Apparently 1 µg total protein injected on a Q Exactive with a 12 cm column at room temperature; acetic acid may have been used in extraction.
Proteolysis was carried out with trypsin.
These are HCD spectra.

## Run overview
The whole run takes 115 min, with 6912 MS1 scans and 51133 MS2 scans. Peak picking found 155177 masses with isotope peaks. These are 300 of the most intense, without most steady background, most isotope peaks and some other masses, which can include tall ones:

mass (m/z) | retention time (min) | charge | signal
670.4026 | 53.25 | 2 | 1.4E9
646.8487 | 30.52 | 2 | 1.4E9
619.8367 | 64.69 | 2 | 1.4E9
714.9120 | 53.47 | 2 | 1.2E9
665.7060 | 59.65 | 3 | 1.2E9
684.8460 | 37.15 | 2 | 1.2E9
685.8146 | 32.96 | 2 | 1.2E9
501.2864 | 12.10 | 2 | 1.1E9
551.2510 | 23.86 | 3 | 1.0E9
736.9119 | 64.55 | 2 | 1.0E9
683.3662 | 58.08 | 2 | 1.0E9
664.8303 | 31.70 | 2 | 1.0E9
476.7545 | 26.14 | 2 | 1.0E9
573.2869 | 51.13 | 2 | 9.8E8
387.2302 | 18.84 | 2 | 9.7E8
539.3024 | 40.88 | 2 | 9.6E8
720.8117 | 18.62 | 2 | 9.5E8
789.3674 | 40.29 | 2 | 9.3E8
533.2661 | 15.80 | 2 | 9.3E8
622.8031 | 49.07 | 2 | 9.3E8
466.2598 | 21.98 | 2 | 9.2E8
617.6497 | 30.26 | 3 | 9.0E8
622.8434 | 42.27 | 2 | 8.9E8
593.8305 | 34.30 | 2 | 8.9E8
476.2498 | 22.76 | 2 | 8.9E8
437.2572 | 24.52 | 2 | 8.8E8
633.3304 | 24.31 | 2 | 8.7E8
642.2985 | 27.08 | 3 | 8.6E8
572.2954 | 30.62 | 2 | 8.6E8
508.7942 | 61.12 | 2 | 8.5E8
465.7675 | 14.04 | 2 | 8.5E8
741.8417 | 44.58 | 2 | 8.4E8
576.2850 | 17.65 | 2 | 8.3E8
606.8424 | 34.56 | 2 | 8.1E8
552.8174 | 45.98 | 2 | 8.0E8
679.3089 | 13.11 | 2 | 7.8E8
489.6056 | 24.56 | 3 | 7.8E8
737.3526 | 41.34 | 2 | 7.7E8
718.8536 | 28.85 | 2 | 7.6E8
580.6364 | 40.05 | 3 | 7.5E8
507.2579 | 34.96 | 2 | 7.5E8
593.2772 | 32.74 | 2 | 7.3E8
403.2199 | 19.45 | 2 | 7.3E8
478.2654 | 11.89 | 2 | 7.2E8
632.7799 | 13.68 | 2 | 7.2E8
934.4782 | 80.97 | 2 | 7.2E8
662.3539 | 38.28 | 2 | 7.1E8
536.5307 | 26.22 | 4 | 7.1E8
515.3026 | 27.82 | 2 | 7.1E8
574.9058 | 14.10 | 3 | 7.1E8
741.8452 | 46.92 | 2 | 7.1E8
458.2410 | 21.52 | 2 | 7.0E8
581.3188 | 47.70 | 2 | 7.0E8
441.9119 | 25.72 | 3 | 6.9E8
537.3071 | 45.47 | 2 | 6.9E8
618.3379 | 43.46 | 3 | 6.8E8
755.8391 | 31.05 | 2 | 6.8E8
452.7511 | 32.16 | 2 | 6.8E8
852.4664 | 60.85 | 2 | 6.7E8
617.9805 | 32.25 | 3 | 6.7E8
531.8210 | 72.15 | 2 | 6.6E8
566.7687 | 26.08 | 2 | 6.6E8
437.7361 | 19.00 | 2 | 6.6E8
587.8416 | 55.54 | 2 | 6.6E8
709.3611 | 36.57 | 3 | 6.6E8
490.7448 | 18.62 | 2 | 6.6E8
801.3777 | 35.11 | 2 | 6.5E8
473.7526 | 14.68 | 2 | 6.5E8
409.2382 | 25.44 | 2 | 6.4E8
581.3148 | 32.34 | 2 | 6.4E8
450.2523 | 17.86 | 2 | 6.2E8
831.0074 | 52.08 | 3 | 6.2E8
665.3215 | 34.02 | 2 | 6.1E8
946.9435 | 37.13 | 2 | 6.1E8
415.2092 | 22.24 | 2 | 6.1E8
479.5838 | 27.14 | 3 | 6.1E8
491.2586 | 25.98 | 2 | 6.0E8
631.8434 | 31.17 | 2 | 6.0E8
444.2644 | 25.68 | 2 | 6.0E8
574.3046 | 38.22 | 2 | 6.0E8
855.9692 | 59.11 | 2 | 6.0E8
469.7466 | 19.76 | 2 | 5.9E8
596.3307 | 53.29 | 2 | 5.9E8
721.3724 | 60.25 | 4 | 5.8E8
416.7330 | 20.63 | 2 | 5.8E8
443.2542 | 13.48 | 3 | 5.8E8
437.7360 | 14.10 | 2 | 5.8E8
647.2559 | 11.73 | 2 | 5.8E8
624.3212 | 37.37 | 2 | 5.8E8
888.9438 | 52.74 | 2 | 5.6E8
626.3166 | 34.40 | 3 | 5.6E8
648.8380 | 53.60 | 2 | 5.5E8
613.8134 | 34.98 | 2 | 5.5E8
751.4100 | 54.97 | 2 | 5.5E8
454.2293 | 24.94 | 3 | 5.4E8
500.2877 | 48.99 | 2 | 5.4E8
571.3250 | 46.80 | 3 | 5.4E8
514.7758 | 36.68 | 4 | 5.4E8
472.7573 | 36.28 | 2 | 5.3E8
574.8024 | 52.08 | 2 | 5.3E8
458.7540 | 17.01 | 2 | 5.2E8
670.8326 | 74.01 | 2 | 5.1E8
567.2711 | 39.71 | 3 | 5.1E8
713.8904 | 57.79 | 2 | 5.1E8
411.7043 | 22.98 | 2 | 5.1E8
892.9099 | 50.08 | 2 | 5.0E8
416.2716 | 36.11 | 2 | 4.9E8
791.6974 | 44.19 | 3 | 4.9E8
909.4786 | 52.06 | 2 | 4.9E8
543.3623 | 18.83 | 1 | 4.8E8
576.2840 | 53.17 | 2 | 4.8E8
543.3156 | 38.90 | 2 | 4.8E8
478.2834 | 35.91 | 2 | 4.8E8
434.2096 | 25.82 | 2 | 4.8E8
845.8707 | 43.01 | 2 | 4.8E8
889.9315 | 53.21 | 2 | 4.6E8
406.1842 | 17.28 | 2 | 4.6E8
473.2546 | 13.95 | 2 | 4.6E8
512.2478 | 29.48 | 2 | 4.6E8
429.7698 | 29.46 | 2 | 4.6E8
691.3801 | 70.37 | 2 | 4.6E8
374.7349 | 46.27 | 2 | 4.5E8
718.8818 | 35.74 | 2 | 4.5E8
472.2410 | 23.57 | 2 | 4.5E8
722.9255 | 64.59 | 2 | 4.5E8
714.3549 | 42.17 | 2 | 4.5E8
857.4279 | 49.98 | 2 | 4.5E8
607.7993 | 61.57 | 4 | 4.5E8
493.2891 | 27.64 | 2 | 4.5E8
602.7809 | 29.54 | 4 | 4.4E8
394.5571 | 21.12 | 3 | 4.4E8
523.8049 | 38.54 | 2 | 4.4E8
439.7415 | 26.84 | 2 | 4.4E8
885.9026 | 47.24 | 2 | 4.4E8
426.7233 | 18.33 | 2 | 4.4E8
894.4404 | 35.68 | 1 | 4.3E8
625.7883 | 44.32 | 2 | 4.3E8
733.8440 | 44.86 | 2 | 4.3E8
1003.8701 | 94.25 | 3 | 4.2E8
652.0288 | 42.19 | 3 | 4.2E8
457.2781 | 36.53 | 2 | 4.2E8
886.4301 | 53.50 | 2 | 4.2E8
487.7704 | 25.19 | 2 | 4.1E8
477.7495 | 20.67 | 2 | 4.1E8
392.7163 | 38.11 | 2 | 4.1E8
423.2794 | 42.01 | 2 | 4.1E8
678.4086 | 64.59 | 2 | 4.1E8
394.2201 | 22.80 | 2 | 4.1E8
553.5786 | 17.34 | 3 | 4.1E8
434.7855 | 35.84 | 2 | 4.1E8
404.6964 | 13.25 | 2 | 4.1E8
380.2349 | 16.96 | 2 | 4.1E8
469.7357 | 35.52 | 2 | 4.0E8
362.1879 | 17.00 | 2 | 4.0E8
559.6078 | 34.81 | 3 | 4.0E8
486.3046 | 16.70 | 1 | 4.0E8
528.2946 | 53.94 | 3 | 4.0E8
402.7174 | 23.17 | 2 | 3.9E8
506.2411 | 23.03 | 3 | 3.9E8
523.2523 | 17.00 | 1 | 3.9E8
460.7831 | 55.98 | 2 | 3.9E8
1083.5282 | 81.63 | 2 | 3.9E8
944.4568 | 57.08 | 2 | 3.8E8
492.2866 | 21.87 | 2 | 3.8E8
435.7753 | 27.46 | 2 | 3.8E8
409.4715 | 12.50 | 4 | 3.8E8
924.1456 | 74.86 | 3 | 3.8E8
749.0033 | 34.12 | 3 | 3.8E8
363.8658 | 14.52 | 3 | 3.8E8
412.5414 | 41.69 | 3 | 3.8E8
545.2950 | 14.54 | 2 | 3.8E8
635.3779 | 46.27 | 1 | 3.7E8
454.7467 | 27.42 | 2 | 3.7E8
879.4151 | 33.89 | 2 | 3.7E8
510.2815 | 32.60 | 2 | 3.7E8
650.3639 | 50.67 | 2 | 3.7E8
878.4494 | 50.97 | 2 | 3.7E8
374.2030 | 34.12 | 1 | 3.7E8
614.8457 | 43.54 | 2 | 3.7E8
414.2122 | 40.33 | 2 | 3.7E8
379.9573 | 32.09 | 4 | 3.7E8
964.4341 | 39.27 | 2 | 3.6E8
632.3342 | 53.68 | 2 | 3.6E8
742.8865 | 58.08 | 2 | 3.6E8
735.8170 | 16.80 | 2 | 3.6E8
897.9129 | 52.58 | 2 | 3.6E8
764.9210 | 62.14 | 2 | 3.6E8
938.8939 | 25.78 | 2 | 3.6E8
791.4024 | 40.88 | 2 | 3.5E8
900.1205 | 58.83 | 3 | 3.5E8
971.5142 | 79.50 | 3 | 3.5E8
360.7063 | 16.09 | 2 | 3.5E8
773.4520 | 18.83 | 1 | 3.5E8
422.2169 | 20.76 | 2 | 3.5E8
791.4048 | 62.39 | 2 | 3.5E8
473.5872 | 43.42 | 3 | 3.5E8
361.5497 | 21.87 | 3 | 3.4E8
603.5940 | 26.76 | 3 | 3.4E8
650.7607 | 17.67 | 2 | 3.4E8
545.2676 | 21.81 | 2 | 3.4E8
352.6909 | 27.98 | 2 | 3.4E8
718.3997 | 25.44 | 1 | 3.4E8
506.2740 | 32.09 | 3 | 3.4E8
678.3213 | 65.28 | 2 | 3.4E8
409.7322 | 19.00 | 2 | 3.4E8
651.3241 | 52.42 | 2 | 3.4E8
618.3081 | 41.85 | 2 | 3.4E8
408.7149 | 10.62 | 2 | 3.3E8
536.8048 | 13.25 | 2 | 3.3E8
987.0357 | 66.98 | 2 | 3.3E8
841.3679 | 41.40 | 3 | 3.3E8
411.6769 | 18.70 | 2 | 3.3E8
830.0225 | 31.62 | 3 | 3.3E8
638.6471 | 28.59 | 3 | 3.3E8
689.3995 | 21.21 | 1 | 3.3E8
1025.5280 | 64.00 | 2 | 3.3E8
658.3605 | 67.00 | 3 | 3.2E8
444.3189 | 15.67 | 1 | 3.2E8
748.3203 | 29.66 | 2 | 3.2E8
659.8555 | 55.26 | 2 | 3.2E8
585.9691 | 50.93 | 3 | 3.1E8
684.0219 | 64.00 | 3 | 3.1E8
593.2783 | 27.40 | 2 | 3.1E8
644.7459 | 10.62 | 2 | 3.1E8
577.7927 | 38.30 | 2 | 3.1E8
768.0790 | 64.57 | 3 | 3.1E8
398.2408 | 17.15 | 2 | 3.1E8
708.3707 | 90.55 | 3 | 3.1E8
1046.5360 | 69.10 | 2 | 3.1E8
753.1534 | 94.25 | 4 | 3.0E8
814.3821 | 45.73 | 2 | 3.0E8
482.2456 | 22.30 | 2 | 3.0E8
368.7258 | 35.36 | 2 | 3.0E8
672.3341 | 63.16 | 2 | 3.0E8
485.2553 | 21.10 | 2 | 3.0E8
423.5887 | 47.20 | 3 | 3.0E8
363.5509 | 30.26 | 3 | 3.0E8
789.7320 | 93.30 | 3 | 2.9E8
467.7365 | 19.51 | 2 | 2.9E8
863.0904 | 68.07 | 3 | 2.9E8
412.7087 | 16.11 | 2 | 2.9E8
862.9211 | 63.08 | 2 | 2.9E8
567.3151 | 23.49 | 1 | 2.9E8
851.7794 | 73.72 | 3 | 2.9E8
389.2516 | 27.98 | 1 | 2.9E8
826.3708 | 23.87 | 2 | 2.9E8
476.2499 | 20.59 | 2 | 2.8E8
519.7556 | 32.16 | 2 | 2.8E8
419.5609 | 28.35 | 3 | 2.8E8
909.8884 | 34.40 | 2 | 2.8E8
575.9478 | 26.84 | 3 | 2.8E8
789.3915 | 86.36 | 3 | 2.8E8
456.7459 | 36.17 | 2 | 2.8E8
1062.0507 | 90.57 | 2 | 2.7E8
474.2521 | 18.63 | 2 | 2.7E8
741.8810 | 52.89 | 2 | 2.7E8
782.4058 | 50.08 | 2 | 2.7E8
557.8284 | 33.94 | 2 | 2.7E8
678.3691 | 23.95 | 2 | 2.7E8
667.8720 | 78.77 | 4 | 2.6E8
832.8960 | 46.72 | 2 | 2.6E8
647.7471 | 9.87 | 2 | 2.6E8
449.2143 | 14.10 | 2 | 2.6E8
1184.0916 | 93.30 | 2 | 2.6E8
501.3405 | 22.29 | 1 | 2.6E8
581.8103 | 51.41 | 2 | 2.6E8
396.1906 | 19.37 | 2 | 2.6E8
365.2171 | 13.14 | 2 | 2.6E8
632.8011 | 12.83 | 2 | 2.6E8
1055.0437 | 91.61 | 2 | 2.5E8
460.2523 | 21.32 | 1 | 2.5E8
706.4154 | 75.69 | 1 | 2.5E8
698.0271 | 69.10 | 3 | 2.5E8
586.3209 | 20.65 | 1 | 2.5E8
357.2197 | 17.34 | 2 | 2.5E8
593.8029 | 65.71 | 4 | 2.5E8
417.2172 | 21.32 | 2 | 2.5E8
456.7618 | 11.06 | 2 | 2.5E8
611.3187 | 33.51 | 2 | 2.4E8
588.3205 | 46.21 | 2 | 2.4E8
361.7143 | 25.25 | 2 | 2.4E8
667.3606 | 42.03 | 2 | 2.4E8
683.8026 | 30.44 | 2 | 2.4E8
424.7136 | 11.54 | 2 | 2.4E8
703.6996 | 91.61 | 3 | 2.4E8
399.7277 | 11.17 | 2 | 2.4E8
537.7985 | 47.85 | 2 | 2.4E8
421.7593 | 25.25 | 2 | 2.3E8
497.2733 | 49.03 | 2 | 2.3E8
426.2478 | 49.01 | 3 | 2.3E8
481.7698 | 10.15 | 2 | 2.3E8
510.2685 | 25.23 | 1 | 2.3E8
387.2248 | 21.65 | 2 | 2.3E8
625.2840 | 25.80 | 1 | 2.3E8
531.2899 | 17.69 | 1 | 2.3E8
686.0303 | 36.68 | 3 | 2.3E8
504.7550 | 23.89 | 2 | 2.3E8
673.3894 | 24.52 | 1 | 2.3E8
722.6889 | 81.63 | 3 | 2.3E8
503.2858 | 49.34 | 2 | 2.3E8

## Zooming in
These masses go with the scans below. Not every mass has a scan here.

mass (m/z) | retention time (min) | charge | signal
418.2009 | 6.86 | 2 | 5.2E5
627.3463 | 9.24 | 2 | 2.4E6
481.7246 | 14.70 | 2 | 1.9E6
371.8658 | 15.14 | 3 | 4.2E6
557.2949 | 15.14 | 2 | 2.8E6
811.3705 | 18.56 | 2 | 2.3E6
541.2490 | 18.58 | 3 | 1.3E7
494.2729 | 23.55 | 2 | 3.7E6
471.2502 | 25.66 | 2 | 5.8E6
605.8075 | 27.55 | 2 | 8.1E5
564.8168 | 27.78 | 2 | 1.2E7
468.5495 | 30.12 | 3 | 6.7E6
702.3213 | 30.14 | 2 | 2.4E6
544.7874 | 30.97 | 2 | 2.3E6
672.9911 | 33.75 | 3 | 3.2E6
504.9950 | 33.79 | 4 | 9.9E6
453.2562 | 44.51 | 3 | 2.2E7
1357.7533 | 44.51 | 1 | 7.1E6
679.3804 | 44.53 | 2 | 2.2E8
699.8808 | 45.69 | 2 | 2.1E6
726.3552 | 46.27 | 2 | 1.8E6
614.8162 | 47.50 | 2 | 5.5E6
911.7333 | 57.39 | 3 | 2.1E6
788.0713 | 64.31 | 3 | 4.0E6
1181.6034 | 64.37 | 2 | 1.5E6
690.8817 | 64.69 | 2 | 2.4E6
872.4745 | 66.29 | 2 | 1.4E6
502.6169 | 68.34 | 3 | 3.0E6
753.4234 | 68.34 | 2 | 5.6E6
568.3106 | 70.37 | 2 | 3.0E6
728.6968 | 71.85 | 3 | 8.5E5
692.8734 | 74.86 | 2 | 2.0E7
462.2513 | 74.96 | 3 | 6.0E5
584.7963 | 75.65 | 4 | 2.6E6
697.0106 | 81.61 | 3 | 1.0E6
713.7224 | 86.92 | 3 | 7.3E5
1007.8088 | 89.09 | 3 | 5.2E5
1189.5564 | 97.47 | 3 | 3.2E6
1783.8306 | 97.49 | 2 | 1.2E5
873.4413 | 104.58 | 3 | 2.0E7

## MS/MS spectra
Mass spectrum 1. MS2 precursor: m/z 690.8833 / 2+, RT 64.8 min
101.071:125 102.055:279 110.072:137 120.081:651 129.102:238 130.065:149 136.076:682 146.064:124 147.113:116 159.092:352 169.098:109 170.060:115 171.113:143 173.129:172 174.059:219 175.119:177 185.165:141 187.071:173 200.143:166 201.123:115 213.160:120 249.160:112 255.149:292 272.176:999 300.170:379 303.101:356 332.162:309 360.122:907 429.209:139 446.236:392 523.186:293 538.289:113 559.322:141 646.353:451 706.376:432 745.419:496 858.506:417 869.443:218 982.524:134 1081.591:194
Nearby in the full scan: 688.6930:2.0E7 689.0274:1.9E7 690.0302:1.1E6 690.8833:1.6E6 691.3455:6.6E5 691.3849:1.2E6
Assigned peaks:
- 147.113: y1 +K
- 538.289: y4 +YID
- 706.376: y6 +PA
- 869.443: y7 +Y
- 982.524: y8 +I
- 1081.591: y9 +V
- 300.170: b2 +WI
- 129.102: y1-H2O
- 272.176: a2
- 332.162: internal-YPA
- 136.076: imm. Y
- 159.092: imm. W
Best candidate: WIVIYPAYIDK, probability 99%

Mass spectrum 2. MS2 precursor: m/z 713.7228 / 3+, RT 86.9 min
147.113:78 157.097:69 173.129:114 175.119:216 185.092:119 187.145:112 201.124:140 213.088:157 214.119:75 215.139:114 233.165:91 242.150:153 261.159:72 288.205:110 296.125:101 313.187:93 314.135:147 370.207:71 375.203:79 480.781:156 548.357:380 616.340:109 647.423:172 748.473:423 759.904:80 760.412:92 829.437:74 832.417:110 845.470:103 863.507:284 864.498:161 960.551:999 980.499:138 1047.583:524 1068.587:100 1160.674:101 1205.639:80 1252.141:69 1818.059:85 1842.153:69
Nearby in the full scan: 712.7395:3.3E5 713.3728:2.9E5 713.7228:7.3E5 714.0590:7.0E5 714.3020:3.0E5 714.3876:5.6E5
Assigned peaks:
- 175.119: y1 +R
- 288.205: y2 +L
- 548.357: y4 +FI
- 647.423: y5 +V
- 748.473: y6 +T
- 863.507: y7 +D
- 960.551: y8 +P
- 480.781: y8++
- 1047.583: y9 +S
- 1160.674: y10 +L
- 242.150: b2 +LQ
- 370.207: b3 +Q
- 616.340: b5 +FV
- 832.417: b7 +SE
- 157.097: internal-SP-CO
- 173.129: internal-LS-CO
- 185.092: internal-SP
- 201.124: internal-LS
- 213.088: internal-PD
- 233.165: internal-FL-CO
- 261.159: internal-FL
- 296.125: internal-PDT-H2O
- 314.135: internal-PDT
- 375.203: internal-QFV
Best candidate: LQQFVSEFLSPDTVFILR, probability 99%

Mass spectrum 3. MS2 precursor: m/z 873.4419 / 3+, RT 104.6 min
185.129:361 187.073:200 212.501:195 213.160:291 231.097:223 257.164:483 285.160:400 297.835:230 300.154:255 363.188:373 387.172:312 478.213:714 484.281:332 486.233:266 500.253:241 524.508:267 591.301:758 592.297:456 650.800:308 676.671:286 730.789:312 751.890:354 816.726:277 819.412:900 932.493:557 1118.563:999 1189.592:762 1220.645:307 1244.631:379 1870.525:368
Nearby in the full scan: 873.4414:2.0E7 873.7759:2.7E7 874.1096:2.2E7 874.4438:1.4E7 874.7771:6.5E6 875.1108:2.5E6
Assigned peaks:
- 363.188: y3 +TDK
- 478.213: y4 +D
- 591.301: y5 +L
- 819.412: y7 +EV
- 932.493: y8 +L
- 1118.563: y10 +DA
- 1189.592: y11 +A
- 185.129: b2 +AL
- 231.097: y4-NH3++
- 187.073: internal-AD
- 213.160: internal-VL
- 300.154: internal-LAD
Best candidate: ALNALC[Carbamidomethyl]AQLMTELADALEVLDTDK, probability 90%

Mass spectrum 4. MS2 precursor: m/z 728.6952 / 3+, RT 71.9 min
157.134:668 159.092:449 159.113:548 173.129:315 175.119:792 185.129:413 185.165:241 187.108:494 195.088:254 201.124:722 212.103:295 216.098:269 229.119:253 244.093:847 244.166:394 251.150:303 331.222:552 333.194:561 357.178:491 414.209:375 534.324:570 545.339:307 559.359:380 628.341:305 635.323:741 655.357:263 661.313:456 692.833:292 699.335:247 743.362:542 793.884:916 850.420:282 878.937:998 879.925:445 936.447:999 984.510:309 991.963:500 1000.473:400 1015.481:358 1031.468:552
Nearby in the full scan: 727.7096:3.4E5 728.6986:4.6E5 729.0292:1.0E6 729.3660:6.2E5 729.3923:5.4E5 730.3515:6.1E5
Assigned peaks:
- 175.119: y1 +R
- 331.222: y2 +R
- 635.323: y11++
- 692.833: y12++ +D
- 743.362: y13++ +T
- 793.884: y14++ +T
- 850.420: y15++ +L
- 878.937: y16++ +G
- 936.447: y17++ +D
- 1000.473: y18++ +Q
- 185.129: b2 +AL
- 991.963: y18-NH3++
- 157.134: a2
- 173.129: internal-IS-CO
- 201.124: internal-IS
- 216.098: internal-ASG
- 244.093: internal-QD
- 357.178: internal-LQD
Best candidate: ALQDGLTTDFASGFISNDRR, probability 99%

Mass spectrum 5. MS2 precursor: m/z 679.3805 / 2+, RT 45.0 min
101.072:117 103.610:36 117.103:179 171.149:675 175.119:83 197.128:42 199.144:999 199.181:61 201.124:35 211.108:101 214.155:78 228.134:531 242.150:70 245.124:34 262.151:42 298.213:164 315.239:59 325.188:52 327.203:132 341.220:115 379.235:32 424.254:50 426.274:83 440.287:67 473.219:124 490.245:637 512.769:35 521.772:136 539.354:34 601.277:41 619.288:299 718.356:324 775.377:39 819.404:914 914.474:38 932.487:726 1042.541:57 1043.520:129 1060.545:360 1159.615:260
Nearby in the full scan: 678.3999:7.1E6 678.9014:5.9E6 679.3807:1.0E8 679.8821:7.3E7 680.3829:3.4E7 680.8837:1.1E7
Assigned peaks:
- 175.119: y1 +R
- 262.151: y2 +S
- 490.245: y4 +PM
- 619.288: y5 +E
- 718.356: y6 +V
- 819.404: y7 +T
- 932.487: y8 +L
- 1060.545: y9 +Q
- 1159.615: y10 +V
- 199.144: b2 +VV
- 298.213: b3 +V
- 426.274: b4 +Q
- 539.354: b5 +L
- 245.124: y2-NH3
- 473.219: y4-NH3
- 601.277: y5-H2O
- 914.474: y8-H2O
- 1042.541: y9-H2O
- 1043.520: y9-NH3
- 521.772: y9-H2O++
- 171.149: a2
- 201.124: internal-TV
- 214.155: internal-QL-CO
- 228.134: internal-VQ
- 242.150: internal-QL
- 327.203: internal-VVQ
- 341.220: internal-VQL
- 440.287: internal-VVQL
- 101.072: imm. Q
Best candidate: VVVQLTVEPMSR, probability 99%

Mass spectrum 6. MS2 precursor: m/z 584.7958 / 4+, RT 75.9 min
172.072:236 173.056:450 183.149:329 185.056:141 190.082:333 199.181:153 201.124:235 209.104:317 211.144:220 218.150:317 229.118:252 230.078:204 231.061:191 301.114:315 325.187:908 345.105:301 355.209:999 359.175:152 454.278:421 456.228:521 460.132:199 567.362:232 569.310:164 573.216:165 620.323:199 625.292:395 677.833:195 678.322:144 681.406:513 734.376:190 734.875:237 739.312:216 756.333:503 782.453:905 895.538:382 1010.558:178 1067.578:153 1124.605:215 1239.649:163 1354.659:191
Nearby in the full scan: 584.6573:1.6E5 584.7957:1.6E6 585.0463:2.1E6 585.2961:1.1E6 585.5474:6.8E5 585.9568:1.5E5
Assigned peaks:
- 218.150: y2 +AK
- 355.209: y3 +H
- 454.278: y4 +V
- 567.362: y5 +L
- 681.406: y6 +N
- 782.453: y7 +T
- 895.538: y8 +L
- 1010.558: y9 +D
- 1067.578: y10 +G
- 1124.605: y11 +G
- 620.323: y12++ +D
- 1354.659: y13 +D
- 677.833: y13++
- 734.376: y14++ +L
- 173.056: b2 +DG
- 301.114: b3 +Q
- 625.292: b6 +PLN
- 756.333: b7 +M
- 201.124: y2-NH3
- 739.312: b7-NH3
- 183.149: internal-PL-CO
- 209.104: internal-HA
- 211.144: internal-PL
- 229.118: internal-LD
- 230.078: internal-DGG
- 231.061: internal-DD
- 325.187: internal-PLN
- 345.105: internal-DDGG
- 359.175: internal-LNM
- 456.228: internal-PLNM
- 569.310: internal-PLNMI
- 734.875: y14++ 13C
Best candidate: DGQPLNMILDDGGDLTNLVHAK, probability 99%

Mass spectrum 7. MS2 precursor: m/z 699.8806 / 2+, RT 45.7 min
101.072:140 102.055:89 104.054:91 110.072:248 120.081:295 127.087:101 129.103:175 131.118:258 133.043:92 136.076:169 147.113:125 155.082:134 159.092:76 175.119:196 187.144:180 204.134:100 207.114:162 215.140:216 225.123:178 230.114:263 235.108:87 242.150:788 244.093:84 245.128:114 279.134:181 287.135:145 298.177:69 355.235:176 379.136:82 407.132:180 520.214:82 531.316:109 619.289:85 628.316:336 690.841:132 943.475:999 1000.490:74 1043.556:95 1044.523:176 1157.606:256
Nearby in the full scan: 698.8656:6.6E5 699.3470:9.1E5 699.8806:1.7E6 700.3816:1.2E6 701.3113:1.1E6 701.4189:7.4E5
Assigned peaks:
- 175.119: y1 +R
- 628.316: y7
- 943.475: y10 +PFA
- 1044.523: y11 +T
- 1157.606: y12 +L
- 242.150: b2 +LQ
- 355.235: b3 +L
- 225.123: b2-NH3
- 187.144: internal-LT-CO
- 215.140: internal-LT
- 245.128: internal-PF
- 101.072: imm. Q
- 120.081: imm. F
Best candidate: LQLTPFAPNGGAGR, probability 90%

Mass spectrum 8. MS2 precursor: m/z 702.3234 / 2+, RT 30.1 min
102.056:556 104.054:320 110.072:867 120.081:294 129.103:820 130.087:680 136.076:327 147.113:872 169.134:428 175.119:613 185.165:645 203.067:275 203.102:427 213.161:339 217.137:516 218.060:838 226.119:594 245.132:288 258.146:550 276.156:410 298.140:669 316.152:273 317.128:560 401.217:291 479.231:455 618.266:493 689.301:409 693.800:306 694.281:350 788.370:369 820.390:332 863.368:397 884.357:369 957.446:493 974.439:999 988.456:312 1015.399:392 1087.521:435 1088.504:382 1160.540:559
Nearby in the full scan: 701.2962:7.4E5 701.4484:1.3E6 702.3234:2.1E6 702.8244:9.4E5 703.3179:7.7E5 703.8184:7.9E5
Assigned peaks:
- 147.113: y1 +K
- 276.156: y2 +E
- 820.390: y7
- 957.446: y8 +H
- 479.231: y8++
- 1088.504: y9 +M
- 203.067: b2 +DS
- 316.152: b3 +L
- 884.357: b8
- 1015.399: b9 +M
- 129.103: y1-H2O
- 130.087: y1-NH3
- 258.146: y2-H2O
- 298.140: b3-H2O
- 693.800: p-NH3++
- 102.056: imm. E
- 104.054: imm. M
- 110.072: imm. H
Best candidate: DSLMHNGEMLEK, probability 99%

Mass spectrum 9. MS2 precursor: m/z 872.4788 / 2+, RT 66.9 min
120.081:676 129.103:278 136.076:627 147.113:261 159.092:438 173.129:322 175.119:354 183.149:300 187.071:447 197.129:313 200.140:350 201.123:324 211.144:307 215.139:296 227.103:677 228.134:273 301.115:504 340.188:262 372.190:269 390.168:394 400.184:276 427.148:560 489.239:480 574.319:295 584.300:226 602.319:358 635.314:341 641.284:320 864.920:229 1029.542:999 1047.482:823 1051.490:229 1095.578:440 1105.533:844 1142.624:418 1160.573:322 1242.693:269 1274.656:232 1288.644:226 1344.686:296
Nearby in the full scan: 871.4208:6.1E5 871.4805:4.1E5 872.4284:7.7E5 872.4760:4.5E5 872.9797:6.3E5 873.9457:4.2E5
Assigned peaks:
- 147.113: y1 +K
- 1029.542: y9
- 1142.624: y10 +I
- 211.144: b2 +LP
- 340.188: b3 +E
- 602.319: b5 +YV
- 129.103: y1-H2O
- 584.300: b5-H2O
- 183.149: a2
- 574.319: a5
- 390.168: internal-PEY
- 136.076: imm. Y
Best candidate: LPEYVIPVVIEESEK, probability 90%

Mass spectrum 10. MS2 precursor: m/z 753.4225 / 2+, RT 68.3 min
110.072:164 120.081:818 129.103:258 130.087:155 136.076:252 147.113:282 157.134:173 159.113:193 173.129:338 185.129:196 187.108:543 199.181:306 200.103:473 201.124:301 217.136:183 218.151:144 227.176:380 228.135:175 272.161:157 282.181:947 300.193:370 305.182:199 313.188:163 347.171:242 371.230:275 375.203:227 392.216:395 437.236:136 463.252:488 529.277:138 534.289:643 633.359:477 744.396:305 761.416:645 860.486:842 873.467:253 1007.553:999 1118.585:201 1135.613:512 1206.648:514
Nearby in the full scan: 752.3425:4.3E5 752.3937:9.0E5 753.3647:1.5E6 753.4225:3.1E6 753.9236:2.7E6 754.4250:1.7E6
Assigned peaks:
- 147.113: y1 +K
- 218.151: y2 +A
- 305.182: y3 +S
- 392.216: y4 +S
- 463.252: y5 +A
- 534.289: y6 +A
- 633.359: y7 +V
- 761.416: y8 +Q
- 860.486: y9 +V
- 1007.553: y10 +F
- 1135.613: y11 +Q
- 1206.648: y12 +A
- 187.108: b2 +VS
- 300.193: b3 +I
- 371.230: b4 +A
- 129.103: y1-H2O
- 130.087: y1-NH3
- 201.124: y2-NH3
- 744.396: y8-NH3
- 1118.585: y11-NH3
- 282.181: b3-H2O
- 159.113: a2
- 157.134: internal-IA-CO
- 185.129: internal-IA
- 200.103: internal-AQ
- 228.135: internal-VQ
- 272.161: internal-SIA
- 313.188: internal-IAQ
- 347.171: internal-AQF
- 375.203: internal-QFV
- 120.081: imm. F
Best candidate: VSIAQFVQVAASSAK, probability 99%

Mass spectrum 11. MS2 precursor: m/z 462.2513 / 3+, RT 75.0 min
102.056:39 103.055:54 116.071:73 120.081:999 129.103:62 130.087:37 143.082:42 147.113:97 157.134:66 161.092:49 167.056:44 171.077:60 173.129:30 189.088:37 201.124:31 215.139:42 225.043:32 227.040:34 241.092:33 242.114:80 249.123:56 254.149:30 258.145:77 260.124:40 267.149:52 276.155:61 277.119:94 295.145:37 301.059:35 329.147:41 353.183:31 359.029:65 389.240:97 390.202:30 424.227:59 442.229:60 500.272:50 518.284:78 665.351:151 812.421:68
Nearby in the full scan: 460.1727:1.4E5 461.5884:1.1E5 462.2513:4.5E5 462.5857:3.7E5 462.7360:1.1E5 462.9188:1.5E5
Assigned peaks:
- 147.113: y1 +K
- 276.155: y2 +E
- 389.240: y3 +L
- 518.284: y4 +E
- 665.351: y5 +F
- 812.421: y6 +F
- 189.088: b2 +ST
- 260.124: b3 +A
- 129.103: y1-H2O
- 130.087: y1-NH3
- 258.145: y2-H2O
- 500.272: y4-H2O
- 171.077: b2-H2O
- 242.114: b3-H2O
- 442.229: b5-H2O
- 161.092: a2
- 173.129: internal-IS-CO
- 201.124: internal-IS
- 249.123: internal-FE-CO
- 267.149: internal-FF-CO
- 277.119: internal-FE
- 295.145: internal-FF
- 390.202: internal-FEL
- 102.056: imm. E
- 120.081: imm. F
Best candidate: STAISLFFELEK, probability 99%

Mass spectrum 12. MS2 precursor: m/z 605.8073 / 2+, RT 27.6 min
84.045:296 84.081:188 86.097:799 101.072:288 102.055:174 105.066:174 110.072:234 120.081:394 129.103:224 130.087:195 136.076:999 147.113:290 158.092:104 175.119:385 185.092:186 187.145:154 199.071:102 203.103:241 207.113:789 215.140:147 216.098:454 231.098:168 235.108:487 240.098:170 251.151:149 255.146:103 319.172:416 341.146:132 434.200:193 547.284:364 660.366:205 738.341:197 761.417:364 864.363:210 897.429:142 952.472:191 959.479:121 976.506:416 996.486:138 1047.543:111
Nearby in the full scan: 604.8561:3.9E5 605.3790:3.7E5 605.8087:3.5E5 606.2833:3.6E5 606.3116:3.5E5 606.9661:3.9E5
Assigned peaks:
- 175.119: y1 +R
- 319.172: y3 +GS
- 434.200: y4 +D
- 547.284: y5 +L
- 660.366: y6 +L
- 761.417: y7 +T
- 976.506: y9 +SQ
- 1047.543: y10 +A
- 235.108: b2 +YA
- 158.092: y1-NH3
- 959.479: y9-NH3
- 207.113: a2
- 187.145: internal-TL-CO
- 215.140: internal-TL
- 216.098: internal-SQ
- 84.045: imm. Q-NH3
- 86.097: imm. L/I
- 101.072: imm. Q
- 136.076: imm. Y
Best candidate: YASQTLLDGSR, probability 99%

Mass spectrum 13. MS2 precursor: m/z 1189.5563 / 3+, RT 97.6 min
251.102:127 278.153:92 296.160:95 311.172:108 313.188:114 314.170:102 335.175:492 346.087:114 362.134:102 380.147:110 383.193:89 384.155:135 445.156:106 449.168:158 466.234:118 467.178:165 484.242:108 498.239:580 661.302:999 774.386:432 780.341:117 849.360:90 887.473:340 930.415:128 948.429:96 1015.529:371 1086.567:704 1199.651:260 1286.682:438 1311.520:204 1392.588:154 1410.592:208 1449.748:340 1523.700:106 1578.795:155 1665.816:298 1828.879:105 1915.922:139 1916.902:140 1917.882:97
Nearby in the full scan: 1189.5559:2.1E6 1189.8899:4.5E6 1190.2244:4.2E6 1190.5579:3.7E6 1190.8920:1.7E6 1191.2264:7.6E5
Assigned peaks:
- 278.153: y2 +MK
- 335.175: y3 +G
- 498.239: y4 +Y
- 661.302: y5 +Y
- 774.386: y6 +I
- 887.473: y7 +L
- 1015.529: y8 +Q
- 1086.567: y9 +A
- 1199.651: y10 +L
- 1286.682: y11 +S
- 1449.748: y12 +Y
- 1578.795: y13 +E
- 1665.816: y14 +S
- 1828.879: y15 +Y
- 1915.922: y16 +S
- 314.170: b3 +EAL
- 780.341: b7
- 1311.520: b12
- 1410.592: b13 +V
- 296.160: b3-H2O
- 383.193: b4-H2O
- 484.242: b5-H2O
- 849.360: b8-H2O
- 948.429: b9-H2O
- 1392.588: b13-H2O
- 251.102: internal-SY
- 313.188: internal-LAQ
- 346.087: internal-DDD
- 362.134: internal-TYD-H2O
- 380.147: internal-TYD
- 384.155: internal-YYG
- 445.156: internal-VDDD
- 467.178: internal-STYD
Best candidate: EALSTYDSVDDDVLQSYSEYSLAQLIYYGMK, probability 99%

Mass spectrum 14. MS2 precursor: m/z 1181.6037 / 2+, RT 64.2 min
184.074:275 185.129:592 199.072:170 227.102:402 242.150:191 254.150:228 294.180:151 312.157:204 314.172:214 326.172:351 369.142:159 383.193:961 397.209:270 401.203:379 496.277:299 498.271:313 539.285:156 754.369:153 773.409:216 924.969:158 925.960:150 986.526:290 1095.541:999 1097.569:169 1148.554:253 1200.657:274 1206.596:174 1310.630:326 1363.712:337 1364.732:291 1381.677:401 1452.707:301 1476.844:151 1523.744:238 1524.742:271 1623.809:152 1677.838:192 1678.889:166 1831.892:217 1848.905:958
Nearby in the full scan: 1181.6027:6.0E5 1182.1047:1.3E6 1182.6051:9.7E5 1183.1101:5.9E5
Assigned peaks:
- 294.180: y2 +FK
- 498.271: y4 +GF
- 1095.541: y10
- 1310.630: y12 +SQ
- 1381.677: y13 +A
- 1452.707: y14 +A
- 1523.744: y15 +A
- 1848.905: y18 +PEV
- 924.969: y18++
- 185.129: b2 +AL
- 314.172: b3 +E
- 401.203: b4 +S
- 1206.596: y11-NH3
- 1831.892: y18-NH3
- 383.193: b4-H2O
- 496.277: b5-H2O
- 227.102: internal-PE
- 242.150: internal-VAA
- 326.172: internal-PEV
- 397.209: internal-PEVA
- 539.285: internal-PEVAAA
- 1524.742: y15 13C
Best candidate: ALESIPEVAAASQPTENGVGFFK, probability 99%

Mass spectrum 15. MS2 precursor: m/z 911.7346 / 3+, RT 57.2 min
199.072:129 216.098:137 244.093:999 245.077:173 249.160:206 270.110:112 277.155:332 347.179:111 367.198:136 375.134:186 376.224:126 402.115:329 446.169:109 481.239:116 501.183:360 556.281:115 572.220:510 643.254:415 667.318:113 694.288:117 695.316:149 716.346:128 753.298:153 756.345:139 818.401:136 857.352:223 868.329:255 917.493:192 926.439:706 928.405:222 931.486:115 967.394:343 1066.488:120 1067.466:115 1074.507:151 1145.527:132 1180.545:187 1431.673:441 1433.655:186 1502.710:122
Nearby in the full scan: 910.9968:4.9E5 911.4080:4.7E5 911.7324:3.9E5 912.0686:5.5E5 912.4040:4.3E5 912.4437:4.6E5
Assigned peaks:
- 367.198: y3 +YGK
- 481.239: y4 +N
- 926.439: y8
- 1431.673: y12
- 716.346: y12++
- 1502.710: y13 +A
- 244.093: b3 +DGA
- 375.134: b4 +M
- 446.169: b5 +A
- 643.254: b12-NH3++
- 216.098: a3
Best candidate: DGAMAYDNQQHAPNFFPNSFNYGK, probability 90%

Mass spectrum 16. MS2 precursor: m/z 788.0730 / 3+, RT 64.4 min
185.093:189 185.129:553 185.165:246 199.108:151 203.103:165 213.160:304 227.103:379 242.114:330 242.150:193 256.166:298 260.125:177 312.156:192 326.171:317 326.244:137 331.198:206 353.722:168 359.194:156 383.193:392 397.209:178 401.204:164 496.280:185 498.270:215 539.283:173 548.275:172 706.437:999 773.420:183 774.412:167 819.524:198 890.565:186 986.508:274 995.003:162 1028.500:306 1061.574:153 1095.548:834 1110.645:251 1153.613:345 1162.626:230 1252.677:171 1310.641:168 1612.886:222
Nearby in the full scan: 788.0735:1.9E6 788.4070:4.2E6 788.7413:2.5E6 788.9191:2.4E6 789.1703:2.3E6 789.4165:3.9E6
Same neutral mass as scan 14, in a different charge state and at about the same time. The peaks in common include scan 14's b2, b4, y4, y10 and y12.
Assigned peaks:
- 498.270: y4
- 1095.548: y10
- 548.275: y10++
- 1310.641: y12 +SQ
- 185.129: b2 +AL
- 401.204: b4 +ES
- 383.193: b4-H2O
- 496.280: b5-H2O
- 242.150: internal-VAA
- 326.171: internal-PEV
- 397.209: internal-PEVA
- 539.283: internal-PEVAAA
Best candidate: ALESIPEVAAASQPTENGVGFFK, probability 60%

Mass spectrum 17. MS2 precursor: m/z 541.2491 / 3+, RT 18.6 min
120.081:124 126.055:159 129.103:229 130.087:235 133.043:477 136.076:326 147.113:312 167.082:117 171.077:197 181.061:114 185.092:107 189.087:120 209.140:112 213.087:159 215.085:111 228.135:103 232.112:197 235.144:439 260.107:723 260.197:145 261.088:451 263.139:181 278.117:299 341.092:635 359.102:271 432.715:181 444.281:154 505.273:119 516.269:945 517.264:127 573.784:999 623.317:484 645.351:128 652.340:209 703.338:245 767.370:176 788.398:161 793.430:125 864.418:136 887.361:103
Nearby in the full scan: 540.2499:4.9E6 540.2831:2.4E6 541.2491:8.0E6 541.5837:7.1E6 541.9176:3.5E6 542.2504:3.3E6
Assigned peaks:
- 147.113: y1 +K
- 260.197: y2 +L
- 444.281: y4 +PS
- 788.398: y7 +PSC[Carbamidomethyl]
- 516.269: y9++ +SR
- 573.784: y10++ +D
- 623.317: y11++ +V
- 703.338: y12++ +C[Carbamidomethyl]
- 129.103: y1-H2O
- 130.087: y1-NH3
- 359.102: b3-H2O
- 189.087: a2
- 133.043: imm. C(cam)
Best candidate: ESC[Carbamidomethyl]VDSRPSC[Carbamidomethyl]PSLK, probability 99%

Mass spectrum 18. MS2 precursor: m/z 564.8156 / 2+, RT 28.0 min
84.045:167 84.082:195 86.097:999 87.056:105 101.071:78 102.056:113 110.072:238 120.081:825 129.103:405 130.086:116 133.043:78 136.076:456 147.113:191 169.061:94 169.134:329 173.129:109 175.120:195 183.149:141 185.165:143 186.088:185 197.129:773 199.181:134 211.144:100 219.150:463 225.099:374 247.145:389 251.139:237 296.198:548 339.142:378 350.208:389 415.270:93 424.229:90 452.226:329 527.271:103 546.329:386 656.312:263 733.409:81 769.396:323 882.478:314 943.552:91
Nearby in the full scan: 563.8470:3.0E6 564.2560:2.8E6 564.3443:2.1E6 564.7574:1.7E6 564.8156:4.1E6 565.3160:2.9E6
Assigned peaks:
- 175.120: y1 +R
- 527.271: y4 +NTH
- 656.312: y5 +E
- 769.396: y6 +L
- 882.478: y7 +I
- 247.145: b2 +FV
- 219.150: a2
- 84.045: imm. E-H2O
- 86.097: imm. L/I
- 87.056: imm. N
- 102.056: imm. E
- 110.072: imm. H
- 120.081: imm. F
Best candidate: FVILENTHR, probability 99%

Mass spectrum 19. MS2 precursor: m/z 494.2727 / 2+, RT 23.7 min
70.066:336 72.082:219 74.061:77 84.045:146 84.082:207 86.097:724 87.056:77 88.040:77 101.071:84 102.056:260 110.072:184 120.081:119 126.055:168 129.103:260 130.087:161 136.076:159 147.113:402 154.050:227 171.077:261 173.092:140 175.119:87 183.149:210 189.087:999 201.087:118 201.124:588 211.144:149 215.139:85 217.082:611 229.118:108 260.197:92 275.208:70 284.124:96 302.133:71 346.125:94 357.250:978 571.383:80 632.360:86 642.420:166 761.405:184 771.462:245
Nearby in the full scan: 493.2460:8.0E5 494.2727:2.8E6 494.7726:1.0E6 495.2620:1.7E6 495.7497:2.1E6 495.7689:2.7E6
Assigned peaks:
- 147.113: y1 +K
- 260.197: y2 +I
- 357.250: y3 +P
- 571.383: y5 +TI
- 642.420: y6 +A
- 771.462: y7 +E
- 217.082: b2 +SE
- 346.125: b3 +E
- 129.103: y1-H2O
- 130.087: y1-NH3
- 189.087: a2
- 173.092: internal-AT
- 183.149: internal-IP-CO
- 201.087: internal-EA
- 211.144: internal-IP
- 215.139: internal-TI
- 284.124: internal-EAT-H2O
- 302.133: internal-EAT
- 70.066: imm. P
- 74.061: imm. T
- 84.045: imm. E-H2O
- 84.082: imm. K-NH3
- 86.097: imm. L/I
- 102.056: imm. E
Best candidate: SEEATIPIK, probability 99%

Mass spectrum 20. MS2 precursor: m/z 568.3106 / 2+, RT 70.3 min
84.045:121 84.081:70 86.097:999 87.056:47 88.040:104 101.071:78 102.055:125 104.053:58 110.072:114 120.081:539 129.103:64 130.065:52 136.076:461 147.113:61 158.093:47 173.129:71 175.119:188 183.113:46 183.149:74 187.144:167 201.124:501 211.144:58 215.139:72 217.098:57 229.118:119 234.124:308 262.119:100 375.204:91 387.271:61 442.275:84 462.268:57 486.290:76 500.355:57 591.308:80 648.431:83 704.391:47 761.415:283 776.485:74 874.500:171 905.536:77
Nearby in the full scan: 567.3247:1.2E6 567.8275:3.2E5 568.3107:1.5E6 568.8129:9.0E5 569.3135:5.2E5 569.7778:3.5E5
Assigned peaks:
- 175.119: y1 +R
- 462.268: y4 +VST
- 591.308: y5 +E
- 704.391: y6 +L
- 761.415: y7 +G
- 874.500: y8 +L
- 262.119: b2 +NF
- 375.204: b3 +L
- 158.093: y1-NH3
- 87.056: a1
- 234.124: a2
- 201.124: internal-EV-CO
- 229.118: internal-EV
- 84.045: imm. E-H2O
- 86.097: imm. L/I
- 102.055: imm. E
- 120.081: imm. F
Best candidate: NFLGLEVSTR, probability 99%

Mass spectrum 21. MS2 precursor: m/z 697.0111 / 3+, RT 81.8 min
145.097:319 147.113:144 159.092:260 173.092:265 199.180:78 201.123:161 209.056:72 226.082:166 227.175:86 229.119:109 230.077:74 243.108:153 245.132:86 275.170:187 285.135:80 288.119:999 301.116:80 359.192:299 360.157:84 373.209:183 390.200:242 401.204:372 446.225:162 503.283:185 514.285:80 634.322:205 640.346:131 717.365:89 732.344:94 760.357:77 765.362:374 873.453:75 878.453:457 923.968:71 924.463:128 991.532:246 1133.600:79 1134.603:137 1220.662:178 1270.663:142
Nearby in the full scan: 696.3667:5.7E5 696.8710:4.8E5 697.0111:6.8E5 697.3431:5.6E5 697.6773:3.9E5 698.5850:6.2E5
Assigned peaks:
- 147.113: y1 +K
- 359.192: y3 +PD
- 446.225: y4 +S
- 760.357: y6 +QW
- 873.453: y7 +L
- 1133.600: y9 +FL
- 1270.663: y10 +H
- 717.365: y11++ +Y
- 923.968: y15++
- 243.108: b2 +NQ
- 226.082: b2-NH3
- 301.116: internal-ADN
- 159.092: imm. W
- 924.463: y15++ 13C
Best candidate: NQADNIYHFLLQWSPDK, probability 99%
Probably co-isolated: TADLILMMLDAGK (2+), giving b2 173.092, y3 275.170, b3 288.119, y4 390.200, b4 401.204, y5 503.283, b5 514.285, y6 634.322, y7 765.362, y8 878.453, y9 991.532

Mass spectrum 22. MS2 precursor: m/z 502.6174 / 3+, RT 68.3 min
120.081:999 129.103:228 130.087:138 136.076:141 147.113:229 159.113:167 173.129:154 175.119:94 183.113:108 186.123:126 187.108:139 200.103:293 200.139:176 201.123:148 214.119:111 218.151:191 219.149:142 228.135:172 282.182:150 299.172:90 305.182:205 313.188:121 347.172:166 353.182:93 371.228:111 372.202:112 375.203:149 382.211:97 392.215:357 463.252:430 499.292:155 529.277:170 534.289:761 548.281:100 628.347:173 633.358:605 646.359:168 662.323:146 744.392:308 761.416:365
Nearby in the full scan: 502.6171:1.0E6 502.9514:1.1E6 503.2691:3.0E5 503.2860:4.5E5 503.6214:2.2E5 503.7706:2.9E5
The same neutral mass as scan 10, in a different charge state and at about the same time. Shared peaks include scan 10's y1, y2, y3, y4, y5, y6, y7 and y8.
Assigned peaks:
- 147.113: y1 +K
- 218.151: y2 +A
- 305.182: y3 +S
- 392.215: y4 +S
- 463.252: y5 +A
- 534.289: y6 +A
- 633.358: y7 +V
- 761.416: y8 +Q
- 187.108: b2 +VS
- 371.228: b4 +IA
- 499.292: b5 +Q
- 646.359: b6 +F
- 129.103: y1-H2O
- 130.087: y1-NH3
- 200.139: y2-H2O
- 201.123: y2-NH3
- 744.392: y8-NH3
- 282.182: b3-H2O
- 628.347: b6-H2O
- 159.113: a2
- 200.103: internal-AQ
- 228.135: internal-VQ
- 299.172: internal-QVA
- 313.188: internal-IAQ
- 347.172: internal-AQF
- 375.203: internal-QFV
- 120.081: imm. F
Best candidate: VSIAQFVQVAASSAK, probability 99%

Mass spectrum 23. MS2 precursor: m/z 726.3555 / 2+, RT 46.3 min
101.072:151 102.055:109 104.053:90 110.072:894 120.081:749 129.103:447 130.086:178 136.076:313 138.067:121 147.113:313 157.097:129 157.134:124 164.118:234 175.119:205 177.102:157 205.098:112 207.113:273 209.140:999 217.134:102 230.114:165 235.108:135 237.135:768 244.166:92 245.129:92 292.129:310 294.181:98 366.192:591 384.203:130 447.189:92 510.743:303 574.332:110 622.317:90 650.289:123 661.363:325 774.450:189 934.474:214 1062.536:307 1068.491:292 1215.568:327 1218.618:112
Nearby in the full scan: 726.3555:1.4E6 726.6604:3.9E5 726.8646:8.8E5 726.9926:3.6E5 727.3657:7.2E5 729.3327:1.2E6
Assigned peaks:
- 147.113: y1 +K
- 294.181: y2 +F
- 622.317: y5 +QEA
- 1068.491: y9
- 1215.568: y10 +F
- 237.135: b2 +HV
- 384.203: b3 +F
- 129.103: y1-H2O
- 130.086: y1-NH3
- 366.192: b3-H2O
- 209.140: a2
- 217.134: internal-FP-CO
- 245.129: internal-FP
- 447.189: internal-PSFD
- 101.072: imm. Q
- 102.055: imm. E
- 110.072: imm. H
- 120.081: imm. F
Best candidate: HVFPSFDQEAFK, probability 90%
Probably co-isolated: SFGVQC[Carbamidomethyl]LSGTGALR (2+), giving y1 175.119, b2 235.108, b3 292.129, y6 574.332, y7 661.363, y8 774.450, y9 934.474, y10 1062.536, y12 1218.618

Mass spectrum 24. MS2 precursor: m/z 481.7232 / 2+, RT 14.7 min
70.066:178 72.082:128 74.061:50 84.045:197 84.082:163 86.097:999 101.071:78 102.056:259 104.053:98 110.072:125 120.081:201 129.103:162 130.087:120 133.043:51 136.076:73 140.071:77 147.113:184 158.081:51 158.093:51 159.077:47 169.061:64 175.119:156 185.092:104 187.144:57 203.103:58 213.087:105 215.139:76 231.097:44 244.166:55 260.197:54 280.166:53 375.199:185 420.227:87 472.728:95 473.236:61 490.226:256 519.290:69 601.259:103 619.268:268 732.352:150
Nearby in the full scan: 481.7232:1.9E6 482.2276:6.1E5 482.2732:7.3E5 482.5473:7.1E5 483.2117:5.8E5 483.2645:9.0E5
Assigned peaks:
- 175.119: y1 +R
- 375.199: y3 +AE
- 490.226: y4 +D
- 619.268: y5 +E
- 732.352: y6 +L
- 231.097: b2 +ET
- 158.093: y1-NH3
- 601.259: y5-H2O
- 213.087: b2-H2O
- 102.056: a1
- 203.103: a2
- 187.144: internal-TL-CO
- 215.139: internal-TL
- 74.061: imm. T
- 84.045: imm. E-H2O
- 86.097: imm. L/I
Best candidate: ETLEDAER, probability 90%

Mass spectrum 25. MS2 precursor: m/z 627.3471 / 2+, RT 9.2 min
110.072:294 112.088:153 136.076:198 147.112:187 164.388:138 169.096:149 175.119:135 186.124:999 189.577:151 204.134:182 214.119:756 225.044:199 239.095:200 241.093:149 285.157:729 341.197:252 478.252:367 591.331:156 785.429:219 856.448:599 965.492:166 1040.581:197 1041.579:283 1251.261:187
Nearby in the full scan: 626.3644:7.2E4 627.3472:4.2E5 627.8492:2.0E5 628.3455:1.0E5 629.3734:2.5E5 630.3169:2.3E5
Assigned peaks:
- 147.112: y1 +K
- 204.134: y2 +G
- 341.197: y3 +H
- 478.252: y4 +H
- 591.331: y5 +L
- 785.429: y7 +GH
- 856.448: y8 +A
- 1040.581: y10 +AI
- 214.119: b2 +NV
- 285.157: b3 +A
- 186.124: a2
- 110.072: imm. H
Best candidate: NVAIAGHLHHGK, probability 99%

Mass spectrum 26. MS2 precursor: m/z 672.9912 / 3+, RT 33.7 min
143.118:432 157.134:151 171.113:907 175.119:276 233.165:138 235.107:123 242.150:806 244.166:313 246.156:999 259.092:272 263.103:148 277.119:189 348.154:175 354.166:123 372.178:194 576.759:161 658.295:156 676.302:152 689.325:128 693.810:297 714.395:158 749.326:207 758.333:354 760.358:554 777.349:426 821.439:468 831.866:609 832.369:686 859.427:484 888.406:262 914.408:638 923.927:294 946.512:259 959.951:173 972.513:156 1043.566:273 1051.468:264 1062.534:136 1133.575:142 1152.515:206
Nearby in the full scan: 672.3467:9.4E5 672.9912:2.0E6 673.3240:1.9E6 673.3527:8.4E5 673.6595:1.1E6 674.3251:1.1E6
Assigned peaks:
- 175.119: y1 +R
- 246.156: y2 +A
- 676.302: y6
- 777.349: y7 +T
- 914.408: y8 +H
- 1051.468: y9 +H
- 1152.515: y10 +T
- 576.759: y10++
- 658.295: y11++ +Y
- 693.810: y12++ +A
- 758.333: y13++ +E
- 831.866: y14++ +F
- 888.406: y15++ +L
- 923.927: y16++ +A
- 171.113: b2 +VA
- 242.150: b3 +A
- 749.326: y13-H2O++
- 143.118: a2
- 235.107: internal-AY
- 277.119: internal-FE
- 348.154: internal-FEA
- 832.369: y14++ 13C
Best candidate: VAALFEAYTHHTNNSDAR, probability 99%

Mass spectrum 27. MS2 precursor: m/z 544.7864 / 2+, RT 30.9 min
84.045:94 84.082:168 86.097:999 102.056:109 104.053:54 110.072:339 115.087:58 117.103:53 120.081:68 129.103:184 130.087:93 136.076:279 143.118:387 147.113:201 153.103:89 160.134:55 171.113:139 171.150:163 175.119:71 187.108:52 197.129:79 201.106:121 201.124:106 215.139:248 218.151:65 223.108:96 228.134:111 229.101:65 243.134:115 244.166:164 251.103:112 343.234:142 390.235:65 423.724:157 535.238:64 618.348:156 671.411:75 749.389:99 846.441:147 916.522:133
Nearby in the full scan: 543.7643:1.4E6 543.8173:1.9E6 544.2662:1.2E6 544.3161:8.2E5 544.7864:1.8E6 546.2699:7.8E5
Assigned peaks:
- 147.113: y1 +K
- 390.235: y4 +AAT
- 618.348: y6 +LD
- 749.389: y7 +M
- 846.441: y8 +P
- 423.724: y8++
- 243.134: b2 +IE
- 129.103: y1-H2O
- 130.087: y1-NH3
- 215.139: a2
- 84.045: imm. E-H2O
- 84.082: imm. K-NH3
- 86.097: imm. L/I
- 102.056: imm. E
- 104.053: imm. M
Best candidate: IEPMLDAATK, probability 98%

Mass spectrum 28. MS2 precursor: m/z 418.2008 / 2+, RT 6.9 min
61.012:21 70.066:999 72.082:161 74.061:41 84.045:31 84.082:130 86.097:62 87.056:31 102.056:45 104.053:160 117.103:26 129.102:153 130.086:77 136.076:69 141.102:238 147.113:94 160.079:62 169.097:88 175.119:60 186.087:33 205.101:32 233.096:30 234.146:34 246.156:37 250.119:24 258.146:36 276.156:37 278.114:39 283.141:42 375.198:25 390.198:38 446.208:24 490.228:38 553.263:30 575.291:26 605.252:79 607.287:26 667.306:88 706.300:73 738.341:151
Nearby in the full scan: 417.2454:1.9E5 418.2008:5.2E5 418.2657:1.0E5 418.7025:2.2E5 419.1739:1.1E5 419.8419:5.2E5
Assigned peaks:
- 147.113: y1 +K
- 276.156: y2 +E
- 390.198: y3 +N
- 553.263: y4 +Y
- 667.306: y5 +N
- 738.341: y6 +A
- 169.097: b2 +PA
- 283.141: b3 +N
- 446.208: b4 +Y
- 129.102: y1-H2O
- 130.086: y1-NH3
- 258.146: y2-H2O
- 141.102: a2
- 186.087: internal-AN
- 250.119: internal-NY-CO
- 278.114: internal-NY
- 70.066: imm. P
- 84.045: imm. E-H2O
- 84.082: imm. K-NH3
- 87.056: imm. N
- 102.056: imm. E
- 136.076: imm. Y
Best candidate: PANYNEK, probability 99%

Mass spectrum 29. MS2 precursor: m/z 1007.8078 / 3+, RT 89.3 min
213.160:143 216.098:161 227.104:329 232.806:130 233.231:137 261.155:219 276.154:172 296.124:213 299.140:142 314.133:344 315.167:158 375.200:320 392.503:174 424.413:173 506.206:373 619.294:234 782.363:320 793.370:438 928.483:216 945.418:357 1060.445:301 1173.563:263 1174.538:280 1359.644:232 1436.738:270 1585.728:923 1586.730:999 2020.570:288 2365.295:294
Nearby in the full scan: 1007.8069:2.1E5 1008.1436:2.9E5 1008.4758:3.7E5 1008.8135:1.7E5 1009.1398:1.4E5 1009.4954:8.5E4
Assigned peaks:
- 276.154: y2 +EK
- 506.206: y4 +DD
- 619.294: y5 +L
- 782.363: y6 +Y
- 945.418: y7 +Y
- 1060.445: y8 +D
- 1359.644: y11 +SVI
- 1585.728: y13 +PE
- 793.370: y13++
- 315.167: b3 +SIN
- 213.160: internal-VI
- 216.098: internal-NT
- 227.104: internal-PE
- 296.124: internal-PES-H2O
- 314.133: internal-PES
- 1586.730: y13 13C
Best candidate: SINTFGSSWQNTIPESVIDYYLDDEK, probability 90%

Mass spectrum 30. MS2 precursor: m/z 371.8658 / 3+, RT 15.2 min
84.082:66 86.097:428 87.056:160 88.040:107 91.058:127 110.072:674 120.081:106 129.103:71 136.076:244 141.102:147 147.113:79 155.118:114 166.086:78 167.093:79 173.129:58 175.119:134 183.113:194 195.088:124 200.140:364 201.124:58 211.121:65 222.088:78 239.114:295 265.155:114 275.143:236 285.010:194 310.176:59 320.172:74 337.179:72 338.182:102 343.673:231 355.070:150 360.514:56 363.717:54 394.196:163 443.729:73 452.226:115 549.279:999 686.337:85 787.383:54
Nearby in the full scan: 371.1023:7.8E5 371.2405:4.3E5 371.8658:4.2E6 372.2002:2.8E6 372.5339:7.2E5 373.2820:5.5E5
Assigned peaks:
- 175.119: y1 +R
- 338.182: y2 +Y
- 452.226: y3 +N
- 549.279: y4 +P
- 275.143: y4++
- 686.337: y5 +H
- 343.673: y5++
- 787.383: y6 +T
- 394.196: y6++
- 443.729: y7++ +V
- 320.172: y2-H2O
- 310.176: b3-NH3
- 87.056: a1
- 200.140: a2
- 173.129: internal-VT-CO
- 183.113: internal-VT-H2O
- 201.124: internal-VT
- 211.121: internal-TH-CO
- 239.114: internal-TH
- 86.097: imm. L/I
- 110.072: imm. H
- 136.076: imm. Y
Best candidate: NLVTHPNYR, probability 99%

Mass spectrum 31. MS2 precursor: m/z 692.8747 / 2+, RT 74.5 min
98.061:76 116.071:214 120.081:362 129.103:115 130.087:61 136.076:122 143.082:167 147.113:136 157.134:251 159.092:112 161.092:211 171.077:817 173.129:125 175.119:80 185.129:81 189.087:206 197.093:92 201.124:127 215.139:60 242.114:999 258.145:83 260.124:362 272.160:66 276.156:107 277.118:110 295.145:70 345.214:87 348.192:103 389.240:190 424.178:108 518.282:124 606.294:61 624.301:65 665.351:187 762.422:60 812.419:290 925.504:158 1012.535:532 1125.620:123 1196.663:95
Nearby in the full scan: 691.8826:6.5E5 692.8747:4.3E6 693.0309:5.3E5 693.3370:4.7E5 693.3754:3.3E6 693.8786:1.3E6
Same neutral mass as scan 11, at another charge and at about the same time. Recurring here: that scan's b2, b3, y1, y2, y3, y4, y5 and y6.
Assigned peaks:
- 147.113: y1 +K
- 276.156: y2 +E
- 389.240: y3 +L
- 518.282: y4 +E
- 665.351: y5 +F
- 812.419: y6 +F
- 925.504: y7 +L
- 1012.535: y8 +S
- 1125.620: y9 +I
- 1196.663: y10 +A
- 189.087: b2 +ST
- 260.124: b3 +A
- 129.103: y1-H2O
- 130.087: y1-NH3
- 258.145: y2-H2O
- 171.077: b2-H2O
- 242.114: b3-H2O
- 161.092: a2
- 157.134: internal-AI-CO
- 173.129: internal-IS-CO
- 185.129: internal-AI
- 201.124: internal-IS
- 272.160: internal-AIS
- 277.118: internal-FE
- 295.145: internal-FF
- 348.192: internal-SLF
- 120.081: imm. F
Best candidate: STAISLFFELEK, probability 99%

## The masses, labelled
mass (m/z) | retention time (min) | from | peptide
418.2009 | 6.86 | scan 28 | PANYNEK
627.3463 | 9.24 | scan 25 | NVAIAGHLHHGK
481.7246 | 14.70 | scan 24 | ETLEDAER
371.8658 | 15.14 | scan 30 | NLVTHPNYR
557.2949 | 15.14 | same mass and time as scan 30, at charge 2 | NLVTHPNYR
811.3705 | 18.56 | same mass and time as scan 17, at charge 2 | ESC[Carbamidomethyl]VDSRPSC[Carbamidomethyl]PSLK
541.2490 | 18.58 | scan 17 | ESC[Carbamidomethyl]VDSRPSC[Carbamidomethyl]PSLK
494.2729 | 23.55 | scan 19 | SEEATIPIK
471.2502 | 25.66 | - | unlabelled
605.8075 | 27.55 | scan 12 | YASQTLLDGSR
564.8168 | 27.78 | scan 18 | FVILENTHR
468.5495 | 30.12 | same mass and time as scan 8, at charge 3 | DSLMHNGEMLEK
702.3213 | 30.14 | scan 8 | DSLMHNGEMLEK
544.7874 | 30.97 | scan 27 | IEPMLDAATK
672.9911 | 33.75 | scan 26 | VAALFEAYTHHTNNSDAR
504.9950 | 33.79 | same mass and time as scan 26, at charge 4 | VAALFEAYTHHTNNSDAR
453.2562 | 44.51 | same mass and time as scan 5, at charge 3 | VVVQLTVEPMSR
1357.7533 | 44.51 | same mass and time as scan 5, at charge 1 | VVVQLTVEPMSR
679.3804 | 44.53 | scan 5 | VVVQLTVEPMSR
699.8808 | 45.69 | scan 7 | LQLTPFAPNGGAGR
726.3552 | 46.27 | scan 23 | HVFPSFDQEAFK
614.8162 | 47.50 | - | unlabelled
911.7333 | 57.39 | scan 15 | DGAMAYDNQQHAPNFFPNSFNYGK
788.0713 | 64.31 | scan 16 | ALESIPEVAAASQPTENGVGFFK (uncertain)
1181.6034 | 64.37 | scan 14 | ALESIPEVAAASQPTENGVGFFK
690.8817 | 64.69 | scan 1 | WIVIYPAYIDK
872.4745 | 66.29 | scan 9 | LPEYVIPVVIEESEK
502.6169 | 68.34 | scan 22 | VSIAQFVQVAASSAK
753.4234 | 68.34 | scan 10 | VSIAQFVQVAASSAK
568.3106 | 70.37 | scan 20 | NFLGLEVSTR
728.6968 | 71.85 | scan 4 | ALQDGLTTDFASGFISNDRR
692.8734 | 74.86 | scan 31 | STAISLFFELEK
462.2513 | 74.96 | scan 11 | STAISLFFELEK
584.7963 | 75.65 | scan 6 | DGQPLNMILDDGGDLTNLVHAK
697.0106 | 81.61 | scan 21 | NQADNIYHFLLQWSPDK
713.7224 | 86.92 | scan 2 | LQQFVSEFLSPDTVFILR
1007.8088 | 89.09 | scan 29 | SINTFGSSWQNTIPESVIDYYLDDEK
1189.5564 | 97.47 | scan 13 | EALSTYDSVDDDVLQSYSEYSLAQLIYYGMK
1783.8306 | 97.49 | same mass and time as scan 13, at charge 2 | EALSTYDSVDDDVLQSYSEYSLAQLIYYGMK
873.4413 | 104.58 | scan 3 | ALNALC[Carbamidomethyl]AQLMTELADALEVLDTDK